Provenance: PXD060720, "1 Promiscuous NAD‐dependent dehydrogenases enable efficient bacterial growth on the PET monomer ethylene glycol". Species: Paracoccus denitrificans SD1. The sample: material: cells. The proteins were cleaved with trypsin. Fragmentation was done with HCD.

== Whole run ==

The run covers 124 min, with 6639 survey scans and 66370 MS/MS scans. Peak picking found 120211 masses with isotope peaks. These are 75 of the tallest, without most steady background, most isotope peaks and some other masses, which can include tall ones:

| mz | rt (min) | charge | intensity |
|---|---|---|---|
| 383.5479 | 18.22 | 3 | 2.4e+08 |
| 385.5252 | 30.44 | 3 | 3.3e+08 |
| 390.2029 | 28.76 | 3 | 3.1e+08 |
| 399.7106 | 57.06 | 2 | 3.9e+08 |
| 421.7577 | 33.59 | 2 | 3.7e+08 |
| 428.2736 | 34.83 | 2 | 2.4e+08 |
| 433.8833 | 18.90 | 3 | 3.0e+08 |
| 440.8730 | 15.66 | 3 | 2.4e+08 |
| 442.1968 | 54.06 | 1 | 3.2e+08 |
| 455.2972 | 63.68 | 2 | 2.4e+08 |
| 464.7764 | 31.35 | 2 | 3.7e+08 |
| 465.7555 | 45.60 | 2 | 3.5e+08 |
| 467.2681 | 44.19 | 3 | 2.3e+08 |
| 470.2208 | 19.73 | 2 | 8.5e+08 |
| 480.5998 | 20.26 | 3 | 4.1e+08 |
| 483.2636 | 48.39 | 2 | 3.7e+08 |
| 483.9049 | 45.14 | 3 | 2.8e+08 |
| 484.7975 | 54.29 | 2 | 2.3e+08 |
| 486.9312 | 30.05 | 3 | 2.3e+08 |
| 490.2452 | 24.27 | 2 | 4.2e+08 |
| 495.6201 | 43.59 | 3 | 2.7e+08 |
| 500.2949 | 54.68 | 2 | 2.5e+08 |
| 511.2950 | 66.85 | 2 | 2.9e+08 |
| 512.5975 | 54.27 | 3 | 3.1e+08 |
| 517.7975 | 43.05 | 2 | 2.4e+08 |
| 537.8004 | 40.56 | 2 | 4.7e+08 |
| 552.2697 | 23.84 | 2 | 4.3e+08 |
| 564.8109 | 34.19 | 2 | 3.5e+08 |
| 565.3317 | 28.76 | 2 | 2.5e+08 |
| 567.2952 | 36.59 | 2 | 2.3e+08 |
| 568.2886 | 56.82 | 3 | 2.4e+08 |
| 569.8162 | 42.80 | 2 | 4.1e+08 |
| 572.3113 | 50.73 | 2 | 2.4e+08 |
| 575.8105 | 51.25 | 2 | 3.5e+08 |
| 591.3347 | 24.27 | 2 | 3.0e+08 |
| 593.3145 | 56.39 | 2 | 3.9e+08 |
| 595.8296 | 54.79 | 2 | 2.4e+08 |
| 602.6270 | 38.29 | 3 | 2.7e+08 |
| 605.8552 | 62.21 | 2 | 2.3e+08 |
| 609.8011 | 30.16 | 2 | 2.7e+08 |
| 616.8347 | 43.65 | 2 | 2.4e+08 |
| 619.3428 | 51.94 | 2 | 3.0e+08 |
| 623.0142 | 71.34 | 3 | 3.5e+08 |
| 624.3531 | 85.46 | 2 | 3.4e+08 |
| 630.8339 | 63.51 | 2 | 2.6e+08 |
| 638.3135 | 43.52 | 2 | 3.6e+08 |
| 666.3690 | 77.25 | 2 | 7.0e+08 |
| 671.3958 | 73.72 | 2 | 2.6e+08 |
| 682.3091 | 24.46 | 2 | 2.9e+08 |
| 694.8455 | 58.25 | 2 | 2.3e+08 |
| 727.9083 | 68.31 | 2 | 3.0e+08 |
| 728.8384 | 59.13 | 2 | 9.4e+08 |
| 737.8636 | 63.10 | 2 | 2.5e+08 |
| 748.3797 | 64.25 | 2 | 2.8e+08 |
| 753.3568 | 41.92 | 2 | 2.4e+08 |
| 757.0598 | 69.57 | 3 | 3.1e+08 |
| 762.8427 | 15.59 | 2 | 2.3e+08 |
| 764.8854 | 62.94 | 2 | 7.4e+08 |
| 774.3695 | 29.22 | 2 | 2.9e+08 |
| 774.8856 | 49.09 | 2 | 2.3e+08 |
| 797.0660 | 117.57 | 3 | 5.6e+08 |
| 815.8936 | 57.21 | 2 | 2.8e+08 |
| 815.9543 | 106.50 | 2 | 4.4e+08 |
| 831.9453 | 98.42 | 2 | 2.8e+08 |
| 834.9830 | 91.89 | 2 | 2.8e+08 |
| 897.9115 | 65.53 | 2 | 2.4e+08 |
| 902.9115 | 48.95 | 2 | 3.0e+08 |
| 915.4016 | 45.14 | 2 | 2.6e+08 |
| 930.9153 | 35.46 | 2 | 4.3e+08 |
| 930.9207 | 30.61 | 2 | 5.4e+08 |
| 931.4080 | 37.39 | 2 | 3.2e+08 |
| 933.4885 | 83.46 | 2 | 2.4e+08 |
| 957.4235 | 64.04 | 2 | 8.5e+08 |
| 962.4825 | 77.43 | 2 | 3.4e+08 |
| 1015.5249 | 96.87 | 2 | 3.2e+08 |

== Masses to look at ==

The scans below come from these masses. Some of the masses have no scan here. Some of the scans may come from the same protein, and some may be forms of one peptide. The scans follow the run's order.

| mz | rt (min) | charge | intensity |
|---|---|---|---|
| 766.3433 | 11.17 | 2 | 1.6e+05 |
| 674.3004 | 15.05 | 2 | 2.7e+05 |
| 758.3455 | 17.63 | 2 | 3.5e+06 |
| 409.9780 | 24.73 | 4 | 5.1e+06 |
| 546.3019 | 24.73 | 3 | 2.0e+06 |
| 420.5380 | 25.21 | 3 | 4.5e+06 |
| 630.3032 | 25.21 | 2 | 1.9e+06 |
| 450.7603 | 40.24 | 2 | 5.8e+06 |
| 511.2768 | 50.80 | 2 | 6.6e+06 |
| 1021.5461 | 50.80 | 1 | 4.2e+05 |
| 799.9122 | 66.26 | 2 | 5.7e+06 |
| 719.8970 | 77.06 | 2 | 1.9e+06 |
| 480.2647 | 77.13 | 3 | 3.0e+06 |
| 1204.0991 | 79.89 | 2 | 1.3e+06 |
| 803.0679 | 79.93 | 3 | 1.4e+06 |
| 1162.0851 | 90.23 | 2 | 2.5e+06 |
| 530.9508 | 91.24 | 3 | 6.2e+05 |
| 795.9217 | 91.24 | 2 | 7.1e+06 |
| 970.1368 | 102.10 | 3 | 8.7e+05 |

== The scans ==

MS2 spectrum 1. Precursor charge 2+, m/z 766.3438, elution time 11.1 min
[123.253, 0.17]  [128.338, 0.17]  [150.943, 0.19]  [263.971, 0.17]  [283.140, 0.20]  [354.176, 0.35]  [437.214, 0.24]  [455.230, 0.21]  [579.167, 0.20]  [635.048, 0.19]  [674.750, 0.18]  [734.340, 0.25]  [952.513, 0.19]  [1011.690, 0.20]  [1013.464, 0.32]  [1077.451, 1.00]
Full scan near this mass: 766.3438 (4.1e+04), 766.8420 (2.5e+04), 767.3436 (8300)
Fragment matches: 283.140 -> PGQ internal, 354.176 -> b4, 437.214 -> b5-H2O, 455.230 -> b5, 734.340 -> parent-CH4SO 2+, 1013.464 -> y10-CH4SO, 1077.451 -> y10
Best match: APGQTPGDASAEQM(ox)R - 60%; else something else - 40%

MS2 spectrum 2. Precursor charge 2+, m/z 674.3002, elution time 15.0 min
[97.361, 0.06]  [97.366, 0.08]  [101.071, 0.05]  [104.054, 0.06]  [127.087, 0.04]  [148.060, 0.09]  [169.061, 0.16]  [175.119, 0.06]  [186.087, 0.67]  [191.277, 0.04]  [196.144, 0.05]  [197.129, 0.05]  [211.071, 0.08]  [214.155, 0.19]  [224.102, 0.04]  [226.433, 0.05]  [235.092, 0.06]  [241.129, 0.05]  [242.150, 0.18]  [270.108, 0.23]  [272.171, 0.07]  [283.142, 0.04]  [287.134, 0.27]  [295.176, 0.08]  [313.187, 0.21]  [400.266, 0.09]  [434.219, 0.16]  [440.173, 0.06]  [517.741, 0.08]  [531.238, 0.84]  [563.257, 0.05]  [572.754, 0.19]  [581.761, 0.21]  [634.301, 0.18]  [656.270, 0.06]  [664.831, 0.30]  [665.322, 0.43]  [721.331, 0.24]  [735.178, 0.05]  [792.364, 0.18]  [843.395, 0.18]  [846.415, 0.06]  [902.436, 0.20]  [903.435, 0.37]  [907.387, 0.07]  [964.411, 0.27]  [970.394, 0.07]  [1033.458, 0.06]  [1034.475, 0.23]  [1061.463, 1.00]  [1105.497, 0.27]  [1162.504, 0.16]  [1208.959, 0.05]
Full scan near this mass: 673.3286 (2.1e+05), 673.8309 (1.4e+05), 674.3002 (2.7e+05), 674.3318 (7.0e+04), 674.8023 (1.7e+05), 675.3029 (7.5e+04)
Fragment matches: 101.071 -> immonium Q, 104.054 -> immonium M, 169.061 -> b2-NH3, 175.119 -> y1, 186.087 -> b2, 270.108 -> b3-NH3, 287.134 -> b3, 434.219 -> y3, 531.238 -> y10 2+, 563.257 -> y4, 572.754 -> y11-H2O 2+, 581.761 -> y11 2+, 634.301 -> y5, 721.331 -> y6, 792.364 -> y7, 907.387 -> y8, 964.411 -> y9, 1061.463 -> y10, 1162.504 -> y11
Best match: GQTPGDASAEQMR - 99%

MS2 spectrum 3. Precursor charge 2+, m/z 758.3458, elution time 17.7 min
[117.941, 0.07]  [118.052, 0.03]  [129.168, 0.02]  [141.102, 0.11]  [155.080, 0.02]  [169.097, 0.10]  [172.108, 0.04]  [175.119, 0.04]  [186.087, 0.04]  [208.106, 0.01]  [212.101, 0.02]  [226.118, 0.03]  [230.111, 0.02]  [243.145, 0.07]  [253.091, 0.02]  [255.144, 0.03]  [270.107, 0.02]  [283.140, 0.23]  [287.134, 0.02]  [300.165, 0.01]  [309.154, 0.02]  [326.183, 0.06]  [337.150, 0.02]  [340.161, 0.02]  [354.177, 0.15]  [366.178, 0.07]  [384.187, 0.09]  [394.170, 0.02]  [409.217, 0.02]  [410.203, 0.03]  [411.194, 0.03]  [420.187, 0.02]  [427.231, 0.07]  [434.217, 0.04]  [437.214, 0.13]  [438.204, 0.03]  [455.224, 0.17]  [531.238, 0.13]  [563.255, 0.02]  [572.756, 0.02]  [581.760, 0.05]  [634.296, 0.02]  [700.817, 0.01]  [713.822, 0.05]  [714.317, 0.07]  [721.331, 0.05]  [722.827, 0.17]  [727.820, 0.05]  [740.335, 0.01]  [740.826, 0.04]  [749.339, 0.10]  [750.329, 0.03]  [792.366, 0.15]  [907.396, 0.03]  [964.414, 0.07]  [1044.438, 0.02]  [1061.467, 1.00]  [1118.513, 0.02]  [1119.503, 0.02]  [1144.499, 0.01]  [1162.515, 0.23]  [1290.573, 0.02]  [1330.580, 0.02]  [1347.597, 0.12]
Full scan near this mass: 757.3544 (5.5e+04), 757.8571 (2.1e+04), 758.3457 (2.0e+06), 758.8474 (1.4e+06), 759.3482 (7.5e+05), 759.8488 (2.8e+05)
Compared with scan 2, the neutral mass is about 168.09 Da heavier. Recurring here: scan 2's y6, y7, y8, y9, y10, y10 2+, y11 and y11 2+. Moved by the same mass: that scan's b2 to 354.177 (b4 here), b3 to 455.224 (b5 here).
Fragment matches: 141.102 -> a2, 155.080 -> PG internal, 169.097 -> b2, 175.119 -> y1, 186.087 -> GQ internal, 208.106 -> b3-H2O, 212.101 -> QT-H2O internal, 226.118 -> b3, 230.111 -> QT internal, 270.107 -> PGD internal, 283.140 -> PGQ internal, 287.134 -> GQT internal, 326.183 -> a4, 337.150 -> b4-NH3, 354.177 -> b4, 384.187 -> PGQT internal, 427.231 -> a5, 434.217 -> y3, 437.214 -> b5-H2O, 455.224 -> b5, 531.238 -> y10 2+, 563.255 -> y4, 572.756 -> y11-H2O 2+, 581.760 -> y11 2+, 634.296 -> y5, 713.822 -> y14-H2O 2+, 714.317 -> y14-NH3 2+, 721.331 -> y6, 722.827 -> y14 2+, 749.339 -> parent-H2O 2+, 792.366 -> y7, 907.396 -> y8, 964.414 -> y9, 1044.438 -> y10-NH3, 1061.467 -> y10, 1144.499 -> y11-H2O, 1162.515 -> y11, 1290.573 -> y12, 1347.597 -> y13
Best match: APGQTPGDASAEQMR - 99%

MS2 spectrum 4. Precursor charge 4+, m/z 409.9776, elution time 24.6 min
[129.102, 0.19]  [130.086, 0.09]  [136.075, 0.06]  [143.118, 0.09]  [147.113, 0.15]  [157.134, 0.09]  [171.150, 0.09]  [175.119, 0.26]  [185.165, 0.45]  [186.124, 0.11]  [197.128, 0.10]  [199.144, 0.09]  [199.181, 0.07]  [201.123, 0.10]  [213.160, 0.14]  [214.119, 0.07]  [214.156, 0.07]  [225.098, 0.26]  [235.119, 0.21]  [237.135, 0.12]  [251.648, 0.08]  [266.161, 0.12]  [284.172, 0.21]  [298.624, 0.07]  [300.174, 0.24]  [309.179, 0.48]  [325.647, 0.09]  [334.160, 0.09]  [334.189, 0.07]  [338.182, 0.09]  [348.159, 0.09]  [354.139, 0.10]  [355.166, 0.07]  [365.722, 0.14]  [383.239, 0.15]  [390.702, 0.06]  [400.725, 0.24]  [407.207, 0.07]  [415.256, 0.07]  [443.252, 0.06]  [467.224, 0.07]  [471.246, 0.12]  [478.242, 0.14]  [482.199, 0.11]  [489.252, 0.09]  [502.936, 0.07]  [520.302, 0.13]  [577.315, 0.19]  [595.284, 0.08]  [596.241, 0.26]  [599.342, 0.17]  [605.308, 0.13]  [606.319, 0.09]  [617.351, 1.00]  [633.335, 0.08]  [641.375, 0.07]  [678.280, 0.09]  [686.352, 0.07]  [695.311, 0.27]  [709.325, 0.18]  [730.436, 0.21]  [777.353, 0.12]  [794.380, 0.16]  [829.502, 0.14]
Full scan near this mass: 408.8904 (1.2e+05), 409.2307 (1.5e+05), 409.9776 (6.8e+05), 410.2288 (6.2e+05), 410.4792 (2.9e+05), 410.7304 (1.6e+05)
Fragment matches: 129.102 -> y1-H2O, 130.086 -> y1-NH3, 147.113 -> y1, 201.123 -> b2, 266.161 -> y2-H2O, 284.172 -> y2, 309.179 -> y5 2+, 334.189 -> PHV internal, 338.182 -> b3, 354.139 -> SHE internal, 355.166 -> b6 2+, 365.722 -> y6 2+, 383.239 -> y3, 415.256 -> y7 2+, 467.224 -> b4, 471.246 -> PHVH internal, 482.199 -> SHEQ internal, 520.302 -> y4, 595.284 -> b5, 617.351 -> y5, 709.325 -> b6, 730.436 -> y6, 829.502 -> y7
Best match: ISHEQNVVLPHVHK - 99%

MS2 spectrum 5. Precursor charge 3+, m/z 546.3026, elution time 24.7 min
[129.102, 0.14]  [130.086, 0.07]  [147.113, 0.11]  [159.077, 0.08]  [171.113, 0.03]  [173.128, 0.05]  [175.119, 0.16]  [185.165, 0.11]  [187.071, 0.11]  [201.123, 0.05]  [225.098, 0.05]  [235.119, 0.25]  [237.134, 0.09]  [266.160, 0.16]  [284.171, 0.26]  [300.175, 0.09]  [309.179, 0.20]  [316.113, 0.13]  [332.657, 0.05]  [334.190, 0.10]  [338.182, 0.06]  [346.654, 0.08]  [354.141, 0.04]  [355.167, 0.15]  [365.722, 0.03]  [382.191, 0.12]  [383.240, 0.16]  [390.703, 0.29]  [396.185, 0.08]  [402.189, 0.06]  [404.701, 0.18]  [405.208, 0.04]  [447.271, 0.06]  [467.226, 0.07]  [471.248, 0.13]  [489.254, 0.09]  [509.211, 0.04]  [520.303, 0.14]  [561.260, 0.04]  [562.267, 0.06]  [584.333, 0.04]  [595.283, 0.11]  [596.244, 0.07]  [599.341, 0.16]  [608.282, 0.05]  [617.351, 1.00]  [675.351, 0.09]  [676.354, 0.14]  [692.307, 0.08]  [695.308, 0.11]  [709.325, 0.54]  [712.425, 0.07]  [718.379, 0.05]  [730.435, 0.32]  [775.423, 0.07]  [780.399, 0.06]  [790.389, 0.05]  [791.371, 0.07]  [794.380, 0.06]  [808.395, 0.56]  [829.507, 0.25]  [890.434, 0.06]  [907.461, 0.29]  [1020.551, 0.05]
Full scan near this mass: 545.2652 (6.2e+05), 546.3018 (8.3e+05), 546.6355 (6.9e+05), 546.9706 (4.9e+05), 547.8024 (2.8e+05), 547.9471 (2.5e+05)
The same neutral mass as scan 4, at another charge and at about the same time. Shared peaks include scan 4's y2, y3, y4, y5, y5 2+, y6, y6 2+ and y7.
Fragment matches: 129.102 -> y1-H2O, 130.086 -> y1-NH3, 147.113 -> y1, 173.128 -> a2, 201.123 -> b2, 225.098 -> SH internal, 235.119 -> PH internal, 237.134 -> HV internal, 266.160 -> y2-H2O, 284.171 -> y2, 309.179 -> y5 2+, 338.182 -> b3, 346.654 -> b6-NH3 2+, 354.141 -> SHE internal, 355.167 -> b6 2+, 365.722 -> y6 2+, 383.240 -> y3, 396.185 -> b7-NH3 2+, 404.701 -> b7 2+, 447.271 -> VLPH internal, 467.226 -> b4, 471.248 -> PHVH internal, 509.211 -> HEQN internal, 520.303 -> y4, 595.283 -> b5, 617.351 -> y5, 709.325 -> b6, 730.435 -> y6, 780.399 -> a7, 790.389 -> b7-H2O, 791.371 -> b7-NH3, 808.395 -> b7, 829.507 -> y7, 890.434 -> b8-NH3, 907.461 -> b8, 1020.551 -> b9
Best match: ISHEQNVVLPHVHK - 99%

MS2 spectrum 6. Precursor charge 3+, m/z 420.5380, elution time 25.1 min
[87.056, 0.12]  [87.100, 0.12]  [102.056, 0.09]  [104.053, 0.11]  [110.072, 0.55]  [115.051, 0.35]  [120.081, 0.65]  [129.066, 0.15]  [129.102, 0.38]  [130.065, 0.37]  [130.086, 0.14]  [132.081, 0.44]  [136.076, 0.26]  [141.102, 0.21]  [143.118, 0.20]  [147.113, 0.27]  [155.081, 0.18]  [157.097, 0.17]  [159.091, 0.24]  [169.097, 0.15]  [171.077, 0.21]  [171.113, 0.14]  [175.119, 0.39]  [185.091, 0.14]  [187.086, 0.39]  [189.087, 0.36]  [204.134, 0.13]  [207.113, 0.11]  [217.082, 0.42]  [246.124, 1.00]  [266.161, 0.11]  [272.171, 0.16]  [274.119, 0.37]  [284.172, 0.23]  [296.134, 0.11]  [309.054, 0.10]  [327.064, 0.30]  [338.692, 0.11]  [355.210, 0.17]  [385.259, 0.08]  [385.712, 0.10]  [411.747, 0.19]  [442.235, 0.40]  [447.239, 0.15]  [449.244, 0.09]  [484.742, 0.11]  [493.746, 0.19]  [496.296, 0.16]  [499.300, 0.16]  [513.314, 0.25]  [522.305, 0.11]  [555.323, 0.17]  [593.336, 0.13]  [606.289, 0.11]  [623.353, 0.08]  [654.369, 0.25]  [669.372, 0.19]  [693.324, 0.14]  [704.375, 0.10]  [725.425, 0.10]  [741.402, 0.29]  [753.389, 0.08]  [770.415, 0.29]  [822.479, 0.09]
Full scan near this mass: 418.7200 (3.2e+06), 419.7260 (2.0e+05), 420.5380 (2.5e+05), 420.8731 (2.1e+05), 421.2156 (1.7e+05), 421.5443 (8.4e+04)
Fragment matches: 87.056 -> immonium N, 110.072 -> immonium H, 129.102 -> y1-H2O, 130.086 -> y1-NH3, 147.113 -> y1, 159.091 -> immonium W, 246.124 -> a2, 266.161 -> y2-H2O, 274.119 -> b2, 284.172 -> y2, 296.134 -> SAH internal, 355.210 -> y3, 385.712 -> y7 2+, 442.235 -> y4, 484.742 -> y9-H2O 2+, 493.746 -> y9 2+, 555.323 -> y5, 669.372 -> y6, 753.389 -> y7-NH3, 770.415 -> y7
Best match: SWTDTNLSAHK - 99%

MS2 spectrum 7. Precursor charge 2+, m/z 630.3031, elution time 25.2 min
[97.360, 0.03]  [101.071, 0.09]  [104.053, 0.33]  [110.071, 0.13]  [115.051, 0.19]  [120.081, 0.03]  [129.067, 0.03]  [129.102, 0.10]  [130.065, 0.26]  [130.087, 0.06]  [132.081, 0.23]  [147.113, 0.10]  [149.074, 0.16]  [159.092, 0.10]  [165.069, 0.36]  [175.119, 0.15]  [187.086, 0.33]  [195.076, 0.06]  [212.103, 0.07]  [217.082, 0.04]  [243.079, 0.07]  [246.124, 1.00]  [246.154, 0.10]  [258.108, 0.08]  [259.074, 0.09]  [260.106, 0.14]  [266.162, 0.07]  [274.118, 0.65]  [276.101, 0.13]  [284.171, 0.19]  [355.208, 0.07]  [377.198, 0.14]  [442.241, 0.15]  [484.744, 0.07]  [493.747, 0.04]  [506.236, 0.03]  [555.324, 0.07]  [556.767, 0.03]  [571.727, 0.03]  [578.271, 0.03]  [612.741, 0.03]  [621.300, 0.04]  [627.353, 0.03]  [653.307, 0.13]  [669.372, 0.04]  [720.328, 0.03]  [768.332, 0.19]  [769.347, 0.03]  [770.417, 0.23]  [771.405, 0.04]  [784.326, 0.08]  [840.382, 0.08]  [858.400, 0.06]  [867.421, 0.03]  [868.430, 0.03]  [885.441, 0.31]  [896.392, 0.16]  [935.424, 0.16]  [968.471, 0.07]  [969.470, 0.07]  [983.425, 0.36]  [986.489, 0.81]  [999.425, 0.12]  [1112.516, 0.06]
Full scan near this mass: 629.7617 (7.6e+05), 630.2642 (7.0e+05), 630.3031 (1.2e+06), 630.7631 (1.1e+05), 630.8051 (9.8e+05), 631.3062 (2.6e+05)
Same neutral mass as scan 6, at another charge and at about the same time. Shared peaks include scan 6's y1, y2, y3, y4, y5, y6, y7 and y9 2+.
Fragment matches: 110.071 -> immonium H, 129.102 -> y1-H2O, 130.087 -> y1-NH3, 147.113 -> y1, 159.092 -> immonium W, 217.082 -> TD internal, 246.124 -> a2, 266.162 -> y2-H2O, 274.118 -> b2, 284.171 -> y2, 355.208 -> y3, 377.198 -> y7-NH3 2+, 442.241 -> y4, 484.744 -> y9-H2O 2+, 493.747 -> y9 2+, 555.324 -> y5, 578.271 -> y10-NH3 2+, 621.300 -> parent-H2O 2+, 669.372 -> y6, 770.417 -> y7, 885.441 -> y8, 968.471 -> y9-H2O, 969.470 -> y9-NH3, 986.489 -> y9
Best match: SWTDTNLSAHK - 99%
Likely also present: M(ox)QSQDFEMAR (2+, m/z 629.76): 175.119 -> y1, 246.154 -> y2, 276.101 -> b2, 506.236 -> y4, 653.307 -> y5, 768.332 -> y6, 896.392 -> y7, 983.425 -> y8

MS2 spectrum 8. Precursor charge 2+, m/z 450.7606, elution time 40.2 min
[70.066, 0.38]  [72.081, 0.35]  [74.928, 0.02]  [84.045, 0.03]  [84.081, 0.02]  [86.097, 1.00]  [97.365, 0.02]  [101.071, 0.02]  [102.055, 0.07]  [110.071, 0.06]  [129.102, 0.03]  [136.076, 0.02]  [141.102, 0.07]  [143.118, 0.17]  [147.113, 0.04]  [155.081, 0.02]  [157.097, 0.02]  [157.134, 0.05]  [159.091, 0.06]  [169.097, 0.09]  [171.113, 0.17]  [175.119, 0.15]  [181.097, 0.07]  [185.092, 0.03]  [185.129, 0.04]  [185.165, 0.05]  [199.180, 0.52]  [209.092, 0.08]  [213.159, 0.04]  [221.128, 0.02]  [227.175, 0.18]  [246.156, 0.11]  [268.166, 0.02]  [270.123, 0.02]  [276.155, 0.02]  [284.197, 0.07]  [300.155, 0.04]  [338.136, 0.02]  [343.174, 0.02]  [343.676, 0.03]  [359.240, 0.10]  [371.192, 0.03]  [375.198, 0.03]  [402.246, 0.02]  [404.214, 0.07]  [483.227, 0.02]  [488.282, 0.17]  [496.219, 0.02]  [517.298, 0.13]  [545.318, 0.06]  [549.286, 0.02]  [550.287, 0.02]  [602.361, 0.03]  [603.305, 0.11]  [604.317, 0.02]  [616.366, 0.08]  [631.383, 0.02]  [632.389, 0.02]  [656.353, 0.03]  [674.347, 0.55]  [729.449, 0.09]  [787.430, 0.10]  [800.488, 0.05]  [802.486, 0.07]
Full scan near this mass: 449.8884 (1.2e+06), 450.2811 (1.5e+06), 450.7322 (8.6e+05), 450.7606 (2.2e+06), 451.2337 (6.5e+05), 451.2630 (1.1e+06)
Fragment matches: 84.045 -> immonium E-H2O, 86.097 -> immonium L/I, 102.055 -> immonium E, 157.134 -> LA-CO internal, 175.119 -> y1, 185.129 -> LA internal, 199.180 -> a2, 227.175 -> b2, 300.155 -> LAD internal, 371.192 -> ADLA internal, 375.198 -> y3, 488.282 -> y4, 603.305 -> y5, 674.347 -> y6, 787.430 -> y7
Best match: LLADLAER - 99%

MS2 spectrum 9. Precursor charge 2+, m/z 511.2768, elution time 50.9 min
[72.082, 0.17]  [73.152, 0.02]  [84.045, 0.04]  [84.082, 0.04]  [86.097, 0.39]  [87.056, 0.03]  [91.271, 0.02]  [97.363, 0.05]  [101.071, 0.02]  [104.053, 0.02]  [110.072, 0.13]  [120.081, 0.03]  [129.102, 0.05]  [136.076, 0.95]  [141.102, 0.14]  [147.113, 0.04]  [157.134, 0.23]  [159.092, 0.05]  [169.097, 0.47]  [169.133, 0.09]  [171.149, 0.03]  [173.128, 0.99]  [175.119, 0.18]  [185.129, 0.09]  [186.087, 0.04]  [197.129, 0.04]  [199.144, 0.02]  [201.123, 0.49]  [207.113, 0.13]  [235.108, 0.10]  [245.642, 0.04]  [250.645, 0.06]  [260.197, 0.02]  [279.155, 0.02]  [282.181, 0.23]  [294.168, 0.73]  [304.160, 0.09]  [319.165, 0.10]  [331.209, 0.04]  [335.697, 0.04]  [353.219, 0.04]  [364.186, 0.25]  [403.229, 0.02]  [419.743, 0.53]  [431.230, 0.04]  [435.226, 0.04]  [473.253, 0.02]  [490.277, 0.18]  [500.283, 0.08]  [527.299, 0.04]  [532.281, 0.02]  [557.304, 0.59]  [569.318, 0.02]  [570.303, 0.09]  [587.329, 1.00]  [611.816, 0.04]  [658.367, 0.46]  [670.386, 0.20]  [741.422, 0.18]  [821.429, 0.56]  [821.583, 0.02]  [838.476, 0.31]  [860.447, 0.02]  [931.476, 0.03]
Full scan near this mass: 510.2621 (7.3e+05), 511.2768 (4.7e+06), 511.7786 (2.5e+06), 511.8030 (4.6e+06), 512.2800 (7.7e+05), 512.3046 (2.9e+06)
Fragment matches: 86.097 -> immonium L/I, 120.081 -> immonium F, 136.076 -> immonium Y, 141.102 -> AP-CO internal, 169.097 -> AP internal, 173.128 -> a2, 175.119 -> y1, 201.123 -> b2, 207.113 -> YA-CO internal, 235.108 -> YA internal, 245.642 -> y4 2+, 294.168 -> y5 2+, 364.186 -> b3, 435.226 -> b4, 473.253 -> y4-NH3, 490.277 -> y4, 532.281 -> b5, 570.303 -> y5-NH3, 587.329 -> y5, 658.367 -> y6, 821.429 -> y7
Best match: SLYAPPAFR - 99%
Likely also present: ALPALPEGVR (2+, m/z 511.80): 185.129 -> b2, 282.181 -> b3, 331.209 -> y3, 353.219 -> b4, 557.304 -> y5, 670.386 -> y6, 741.422 -> y7, 838.476 -> y8

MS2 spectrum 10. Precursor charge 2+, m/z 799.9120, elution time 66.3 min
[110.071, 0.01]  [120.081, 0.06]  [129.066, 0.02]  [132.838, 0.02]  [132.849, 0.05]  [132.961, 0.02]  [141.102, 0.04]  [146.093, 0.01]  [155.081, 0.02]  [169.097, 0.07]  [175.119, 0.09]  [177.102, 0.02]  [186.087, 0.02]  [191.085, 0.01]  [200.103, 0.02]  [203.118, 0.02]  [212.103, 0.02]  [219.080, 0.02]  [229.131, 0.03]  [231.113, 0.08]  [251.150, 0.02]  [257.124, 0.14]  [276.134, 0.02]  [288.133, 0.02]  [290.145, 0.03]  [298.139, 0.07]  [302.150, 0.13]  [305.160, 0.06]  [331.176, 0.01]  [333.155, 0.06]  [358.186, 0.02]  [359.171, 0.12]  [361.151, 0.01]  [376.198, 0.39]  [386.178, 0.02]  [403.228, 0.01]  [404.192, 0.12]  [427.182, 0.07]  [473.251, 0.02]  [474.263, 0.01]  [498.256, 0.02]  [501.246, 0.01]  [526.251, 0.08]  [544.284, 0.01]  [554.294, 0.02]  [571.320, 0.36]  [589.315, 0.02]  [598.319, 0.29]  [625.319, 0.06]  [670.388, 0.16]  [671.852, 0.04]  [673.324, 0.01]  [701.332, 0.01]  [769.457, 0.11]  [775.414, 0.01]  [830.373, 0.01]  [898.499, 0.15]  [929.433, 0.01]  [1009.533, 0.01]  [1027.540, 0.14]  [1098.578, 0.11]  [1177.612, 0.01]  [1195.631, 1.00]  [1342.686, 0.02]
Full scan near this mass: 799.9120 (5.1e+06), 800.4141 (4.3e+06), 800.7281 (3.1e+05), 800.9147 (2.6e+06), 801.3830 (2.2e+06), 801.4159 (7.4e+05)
Fragment matches: 120.081 -> immonium F, 129.066 -> b2, 141.102 -> PA-CO internal, 169.097 -> PA internal, 175.119 -> y1, 186.087 -> GAG internal, 200.103 -> b3, 229.131 -> a4, 257.124 -> b4, 276.134 -> AGF internal, 290.145 -> y2, 298.139 -> PAE internal, 302.150 -> GFP internal, 333.155 -> GAGF internal, 376.198 -> a5, 386.178 -> b5-H2O, 403.228 -> y3, 404.192 -> b5, 427.182 -> PAEE internal, 473.251 -> a6, 474.263 -> y4, 501.246 -> b6, 526.251 -> PAEEV internal, 554.294 -> y5-NH3, 571.320 -> y5, 589.315 -> y11-H2O 2+, 598.319 -> y11 2+, 625.319 -> PAEEVV internal, 670.388 -> y6, 671.852 -> y12 2+, 701.332 -> b8, 769.457 -> y7, 830.373 -> b9, 898.499 -> y8, 929.433 -> b10, 1009.533 -> y9-H2O, 1027.540 -> y9, 1098.578 -> y10, 1177.612 -> y11-H2O, 1195.631 -> y11
Best match: AGAGFPAEEVVPAIDR - 99%

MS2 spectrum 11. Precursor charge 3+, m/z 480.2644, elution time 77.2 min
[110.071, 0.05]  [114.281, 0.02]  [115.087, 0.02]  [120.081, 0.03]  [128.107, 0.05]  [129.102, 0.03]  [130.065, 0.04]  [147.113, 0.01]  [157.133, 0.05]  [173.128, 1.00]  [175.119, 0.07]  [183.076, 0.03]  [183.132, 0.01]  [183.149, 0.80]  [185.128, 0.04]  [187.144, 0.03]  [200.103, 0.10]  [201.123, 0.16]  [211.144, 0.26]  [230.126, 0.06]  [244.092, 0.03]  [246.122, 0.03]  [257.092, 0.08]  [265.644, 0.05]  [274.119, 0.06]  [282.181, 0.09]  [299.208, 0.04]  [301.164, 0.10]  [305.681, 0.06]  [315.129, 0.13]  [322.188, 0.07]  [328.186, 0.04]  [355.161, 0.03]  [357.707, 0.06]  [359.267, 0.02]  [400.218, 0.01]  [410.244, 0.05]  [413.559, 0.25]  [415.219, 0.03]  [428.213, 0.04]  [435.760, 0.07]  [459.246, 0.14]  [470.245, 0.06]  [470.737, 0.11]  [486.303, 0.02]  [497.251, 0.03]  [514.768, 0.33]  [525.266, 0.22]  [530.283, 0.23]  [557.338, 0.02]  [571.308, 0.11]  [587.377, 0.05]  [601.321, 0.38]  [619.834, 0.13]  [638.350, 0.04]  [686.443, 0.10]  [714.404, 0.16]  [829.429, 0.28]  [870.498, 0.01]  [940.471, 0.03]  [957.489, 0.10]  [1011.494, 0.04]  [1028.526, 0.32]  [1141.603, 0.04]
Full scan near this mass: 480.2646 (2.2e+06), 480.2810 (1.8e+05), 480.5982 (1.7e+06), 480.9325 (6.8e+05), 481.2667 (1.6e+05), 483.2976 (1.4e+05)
Fragment matches: 110.071 -> immonium H, 120.081 -> immonium F, 157.133 -> IA-CO internal, 173.128 -> a2, 175.119 -> y1, 183.149 -> IP-CO internal, 185.128 -> IA internal, 200.103 -> AQ internal, 201.123 -> b2, 211.144 -> IP internal, 230.126 -> y3 2+, 244.092 -> QD internal, 265.644 -> y4 2+, 282.181 -> PIA internal, 301.164 -> y5 2+, 315.129 -> AQD internal, 322.188 -> y2, 357.707 -> y6 2+, 413.559 -> y11 3+, 415.219 -> y7 2+, 428.213 -> IAQD internal, 459.246 -> y3, 470.245 -> y8-H2O 2+, 470.737 -> y8-NH3 2+, 514.768 -> y9 2+, 525.266 -> PIAQD internal, 530.283 -> y4, 571.308 -> y10 2+, 601.321 -> y5, 619.834 -> y11 2+, 638.350 -> PIAQDI internal, 714.404 -> y6, 829.429 -> y7, 940.471 -> y8-NH3, 957.489 -> y8, 1011.494 -> y9-NH3, 1028.526 -> y9, 1141.603 -> y10
Best match: SIPIAQDIAAHFR - 99%

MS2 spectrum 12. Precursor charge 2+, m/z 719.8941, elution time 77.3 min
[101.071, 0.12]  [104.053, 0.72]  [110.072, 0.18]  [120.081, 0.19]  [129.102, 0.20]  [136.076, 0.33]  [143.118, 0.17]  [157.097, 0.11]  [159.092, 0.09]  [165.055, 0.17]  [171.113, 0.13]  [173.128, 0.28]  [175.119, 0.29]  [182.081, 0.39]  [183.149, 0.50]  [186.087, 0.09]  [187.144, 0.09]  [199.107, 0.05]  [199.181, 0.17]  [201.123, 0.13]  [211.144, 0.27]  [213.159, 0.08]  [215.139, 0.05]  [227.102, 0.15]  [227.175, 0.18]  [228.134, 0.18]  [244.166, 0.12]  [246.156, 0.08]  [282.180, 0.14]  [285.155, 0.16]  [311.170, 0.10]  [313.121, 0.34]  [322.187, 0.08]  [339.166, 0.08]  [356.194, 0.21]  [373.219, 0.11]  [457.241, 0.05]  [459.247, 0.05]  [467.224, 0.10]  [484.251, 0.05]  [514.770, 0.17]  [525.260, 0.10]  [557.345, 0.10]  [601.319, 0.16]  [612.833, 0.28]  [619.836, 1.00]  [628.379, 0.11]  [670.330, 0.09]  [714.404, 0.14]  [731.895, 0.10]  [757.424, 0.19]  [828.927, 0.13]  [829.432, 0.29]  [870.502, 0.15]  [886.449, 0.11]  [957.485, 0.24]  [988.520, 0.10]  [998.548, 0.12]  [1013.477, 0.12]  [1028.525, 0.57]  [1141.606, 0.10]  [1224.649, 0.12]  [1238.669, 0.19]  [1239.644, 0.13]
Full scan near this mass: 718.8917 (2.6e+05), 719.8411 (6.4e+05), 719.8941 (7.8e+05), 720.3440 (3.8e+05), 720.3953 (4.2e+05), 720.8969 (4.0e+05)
Same neutral mass as scan 11, in a different charge state and at about the same time. Recurring here: scan 11's y5, y6, y7, y8, y9, y9 2+, y10 and y11 2+.
Fragment matches: 101.071 -> immonium Q, 110.072 -> immonium H, 120.081 -> immonium F, 173.128 -> a2, 175.119 -> y1, 201.123 -> b2, 282.180 -> PIA internal, 322.187 -> y2, 459.247 -> y3, 514.770 -> y9 2+, 601.319 -> y5, 619.836 -> y11 2+, 714.404 -> y6, 829.432 -> y7, 957.485 -> y8, 1028.525 -> y9, 1141.606 -> y10, 1238.669 -> y11
Best match: SIPIAQDIAAHFR - 99%
Likely also present: ITPEQLEAAITPR (2+, m/z 719.90): 215.139 -> b2, 373.219 -> y3, 628.379 -> y6, 757.424 -> y7, 870.502 -> y8, 1224.649 -> y11

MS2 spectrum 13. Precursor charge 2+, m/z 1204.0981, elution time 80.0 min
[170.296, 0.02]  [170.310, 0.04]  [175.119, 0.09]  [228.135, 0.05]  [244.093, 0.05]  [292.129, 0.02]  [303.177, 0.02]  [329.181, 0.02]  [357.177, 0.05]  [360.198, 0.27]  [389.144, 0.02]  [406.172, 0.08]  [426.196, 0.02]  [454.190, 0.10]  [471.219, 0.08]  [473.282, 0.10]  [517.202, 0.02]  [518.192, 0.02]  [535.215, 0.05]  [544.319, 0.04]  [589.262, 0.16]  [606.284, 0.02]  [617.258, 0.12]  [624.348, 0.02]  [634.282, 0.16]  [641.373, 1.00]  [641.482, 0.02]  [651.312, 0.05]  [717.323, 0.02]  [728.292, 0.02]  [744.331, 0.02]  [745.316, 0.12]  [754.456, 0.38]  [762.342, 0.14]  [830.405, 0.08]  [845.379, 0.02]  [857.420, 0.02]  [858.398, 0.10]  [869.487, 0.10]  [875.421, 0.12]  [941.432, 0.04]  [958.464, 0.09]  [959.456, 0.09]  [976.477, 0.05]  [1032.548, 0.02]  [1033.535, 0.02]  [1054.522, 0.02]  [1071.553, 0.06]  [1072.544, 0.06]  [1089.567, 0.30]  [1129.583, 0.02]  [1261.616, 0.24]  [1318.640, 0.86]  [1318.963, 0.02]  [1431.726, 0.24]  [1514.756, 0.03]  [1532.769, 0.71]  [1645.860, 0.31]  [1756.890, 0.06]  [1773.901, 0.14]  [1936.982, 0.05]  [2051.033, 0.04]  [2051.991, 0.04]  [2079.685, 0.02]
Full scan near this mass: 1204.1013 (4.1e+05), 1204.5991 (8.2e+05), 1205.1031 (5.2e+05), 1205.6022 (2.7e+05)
Fragment matches: 175.119 -> y1, 228.135 -> b3, 244.093 -> EN internal, 292.129 -> YQ internal, 303.177 -> y2, 329.181 -> a4, 357.177 -> b4, 360.198 -> y3, 406.172 -> NYQ internal, 454.190 -> b5-NH3, 471.219 -> b5, 473.282 -> y4, 535.215 -> ENYQ internal, 544.319 -> y5, 606.284 -> a6, 617.258 -> b6-NH3, 624.348 -> y6-NH3, 634.282 -> b6, 641.373 -> y6, 651.312 -> y13-NH3 2+, 744.331 -> b7-H2O, 745.316 -> b7-NH3, 754.456 -> y7, 762.342 -> b7, 857.420 -> b8-H2O, 858.398 -> b8-NH3, 869.487 -> y8, 875.421 -> b8, 958.464 -> b9-H2O, 959.456 -> b9-NH3, 976.477 -> b9, 1032.548 -> y9, 1071.553 -> b10-H2O, 1089.567 -> b10, 1261.616 -> y12, 1318.640 -> b13, 1431.726 -> y14, 1514.756 -> y15-H2O, 1532.769 -> y15, 1645.860 -> y16, 1756.890 -> y17-NH3, 1773.901 -> y17, 1936.982 -> y18, 2051.033 -> y19
Best match: AGVENYQITLGGDGYDIPAIGQR - 99%

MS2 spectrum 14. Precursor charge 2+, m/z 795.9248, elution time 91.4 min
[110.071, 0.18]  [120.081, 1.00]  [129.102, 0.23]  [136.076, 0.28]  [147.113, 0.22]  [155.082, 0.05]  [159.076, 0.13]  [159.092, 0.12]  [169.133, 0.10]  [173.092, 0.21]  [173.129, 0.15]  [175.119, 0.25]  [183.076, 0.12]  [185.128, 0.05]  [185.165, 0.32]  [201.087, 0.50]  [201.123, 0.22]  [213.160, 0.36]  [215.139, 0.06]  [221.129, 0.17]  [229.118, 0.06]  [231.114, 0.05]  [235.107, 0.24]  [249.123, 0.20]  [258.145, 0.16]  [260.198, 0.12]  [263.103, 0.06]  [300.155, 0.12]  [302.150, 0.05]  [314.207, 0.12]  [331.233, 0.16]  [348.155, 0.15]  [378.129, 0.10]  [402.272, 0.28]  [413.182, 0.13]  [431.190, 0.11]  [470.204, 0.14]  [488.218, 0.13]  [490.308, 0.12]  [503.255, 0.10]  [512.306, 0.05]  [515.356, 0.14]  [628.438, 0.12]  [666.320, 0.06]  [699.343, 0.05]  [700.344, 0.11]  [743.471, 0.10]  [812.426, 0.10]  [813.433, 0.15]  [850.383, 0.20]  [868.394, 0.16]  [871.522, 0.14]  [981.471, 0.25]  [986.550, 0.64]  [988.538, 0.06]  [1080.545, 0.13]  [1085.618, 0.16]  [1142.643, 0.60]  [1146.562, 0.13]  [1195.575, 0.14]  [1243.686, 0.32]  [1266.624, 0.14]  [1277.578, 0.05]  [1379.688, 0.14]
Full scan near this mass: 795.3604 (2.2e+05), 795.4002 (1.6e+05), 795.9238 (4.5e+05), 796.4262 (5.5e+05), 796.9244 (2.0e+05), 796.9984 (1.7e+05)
Fragment matches: 120.081 -> immonium F, 129.102 -> y1-H2O, 147.113 -> y1, 159.076 -> TG internal, 173.092 -> a2, 183.076 -> b2-H2O, 185.128 -> LA internal, 201.087 -> b2, 201.123 -> DL-CO internal, 221.129 -> FT-CO internal, 229.118 -> DL internal, 231.114 -> FT-H2O internal, 249.123 -> FT internal, 258.145 -> TGV internal, 260.198 -> y2, 314.207 -> y3-NH3, 331.233 -> y3, 348.155 -> b3, 402.272 -> y4, 431.190 -> b4-H2O, 488.218 -> b5-H2O, 515.356 -> y5, 628.438 -> y6, 743.471 -> y7, 871.522 -> y8, 986.550 -> y9, 1085.618 -> y10, 1142.643 -> y11, 1243.686 -> y12
Best match: EAFTGVDQDLLAALK - 99%

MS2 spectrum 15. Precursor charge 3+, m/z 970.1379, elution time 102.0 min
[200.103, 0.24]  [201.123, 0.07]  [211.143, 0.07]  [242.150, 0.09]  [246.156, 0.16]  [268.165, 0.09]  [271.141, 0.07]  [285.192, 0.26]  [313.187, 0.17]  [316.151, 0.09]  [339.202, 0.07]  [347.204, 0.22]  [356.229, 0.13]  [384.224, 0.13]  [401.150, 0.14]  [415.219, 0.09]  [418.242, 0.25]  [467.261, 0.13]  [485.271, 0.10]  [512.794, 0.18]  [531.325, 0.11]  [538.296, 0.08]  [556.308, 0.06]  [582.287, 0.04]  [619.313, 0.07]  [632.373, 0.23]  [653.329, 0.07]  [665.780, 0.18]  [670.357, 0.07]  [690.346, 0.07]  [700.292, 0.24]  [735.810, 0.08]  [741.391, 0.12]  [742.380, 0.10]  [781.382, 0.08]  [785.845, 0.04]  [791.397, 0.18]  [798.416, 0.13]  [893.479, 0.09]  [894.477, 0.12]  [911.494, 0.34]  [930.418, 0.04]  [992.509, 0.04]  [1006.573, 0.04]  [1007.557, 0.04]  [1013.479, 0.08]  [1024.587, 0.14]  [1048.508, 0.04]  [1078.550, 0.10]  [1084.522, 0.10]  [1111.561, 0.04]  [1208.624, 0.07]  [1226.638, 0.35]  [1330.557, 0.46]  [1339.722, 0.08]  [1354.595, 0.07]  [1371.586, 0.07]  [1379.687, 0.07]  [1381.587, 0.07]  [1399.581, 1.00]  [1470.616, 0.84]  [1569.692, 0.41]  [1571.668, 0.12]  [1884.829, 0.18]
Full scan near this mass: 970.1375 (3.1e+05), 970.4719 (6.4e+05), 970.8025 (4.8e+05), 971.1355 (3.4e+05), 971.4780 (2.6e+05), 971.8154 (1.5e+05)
Fragment matches: -
Best match: none found

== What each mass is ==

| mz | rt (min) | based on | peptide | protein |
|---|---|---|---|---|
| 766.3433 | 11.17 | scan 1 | APGQTPGDASAEQM(ox)R (uncertain) | Nitrite/sulfite reductase, hemoprotein beta-component, ferrodoxin domain protein (A1AZS3), if the peptide is right |
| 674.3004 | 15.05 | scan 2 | GQTPGDASAEQMR | Nitrite/sulfite reductase, hemoprotein beta-component, ferrodoxin domain protein (A1AZS3) |
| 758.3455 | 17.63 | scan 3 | APGQTPGDASAEQMR | Nitrite/sulfite reductase, hemoprotein beta-component, ferrodoxin domain protein (A1AZS3) |
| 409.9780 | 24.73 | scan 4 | ISHEQNVVLPHVHK | Nitrite/sulfite reductase, hemoprotein beta-component, ferrodoxin domain protein (A1AZS3) |
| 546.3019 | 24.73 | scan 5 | ISHEQNVVLPHVHK | Nitrite/sulfite reductase, hemoprotein beta-component, ferrodoxin domain protein (A1AZS3) |
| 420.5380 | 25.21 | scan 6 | SWTDTNLSAHK | Nitrite/sulfite reductase, hemoprotein beta-component, ferrodoxin domain protein (A1AZS3) |
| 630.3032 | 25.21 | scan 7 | SWTDTNLSAHK | Nitrite/sulfite reductase, hemoprotein beta-component, ferrodoxin domain protein (A1AZS3) |
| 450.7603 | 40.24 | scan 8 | LLADLAER | Nitrite/sulfite reductase, hemoprotein beta-component, ferrodoxin domain protein (A1AZS3) |
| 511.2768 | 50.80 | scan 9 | SLYAPPAFR | Nitrite/sulfite reductase, hemoprotein beta-component, ferrodoxin domain protein (A1AZS3) |
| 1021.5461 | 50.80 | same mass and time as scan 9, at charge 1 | SLYAPPAFR | Nitrite/sulfite reductase, hemoprotein beta-component, ferrodoxin domain protein (A1AZS3) |
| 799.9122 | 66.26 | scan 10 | AGAGFPAEEVVPAIDR | Nitrite/sulfite reductase, hemoprotein beta-component, ferrodoxin domain protein (A1AZS3) |
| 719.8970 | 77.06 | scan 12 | SIPIAQDIAAHFR | Nitrite/sulfite reductase, hemoprotein beta-component, ferrodoxin domain protein (A1AZS3) |
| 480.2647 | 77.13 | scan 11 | SIPIAQDIAAHFR | Nitrite/sulfite reductase, hemoprotein beta-component, ferrodoxin domain protein (A1AZS3) |
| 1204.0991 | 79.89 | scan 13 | AGVENYQITLGGDGYDIPAIGQR | Nitrite/sulfite reductase, hemoprotein beta-component, ferrodoxin domain protein (A1AZS3) |
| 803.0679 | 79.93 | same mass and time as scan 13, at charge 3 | AGVENYQITLGGDGYDIPAIGQR | Nitrite/sulfite reductase, hemoprotein beta-component, ferrodoxin domain protein (A1AZS3) |
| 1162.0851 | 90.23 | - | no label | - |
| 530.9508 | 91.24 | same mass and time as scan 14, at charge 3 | EAFTGVDQDLLAALK | Nitrite/sulfite reductase, hemoprotein beta-component, ferrodoxin domain protein (A1AZS3) |
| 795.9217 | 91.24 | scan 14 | EAFTGVDQDLLAALK | Nitrite/sulfite reductase, hemoprotein beta-component, ferrodoxin domain protein (A1AZS3) |
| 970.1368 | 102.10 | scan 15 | no label | - |

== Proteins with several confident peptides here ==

- Scans 2, 3, 4, 5, 6, 7, 8, 9, 10, 11, 12, 13 and 14: 10 peptides of Nitrite/sulfite reductase, hemoprotein beta-component, ferrodoxin domain protein (Pden_0655, A1AZS3). These scans cover residues 276-299, 318-328, 341-363, 371-384, 426-438 and 476-514 of its 551 residues. Scan 1 may belong here too.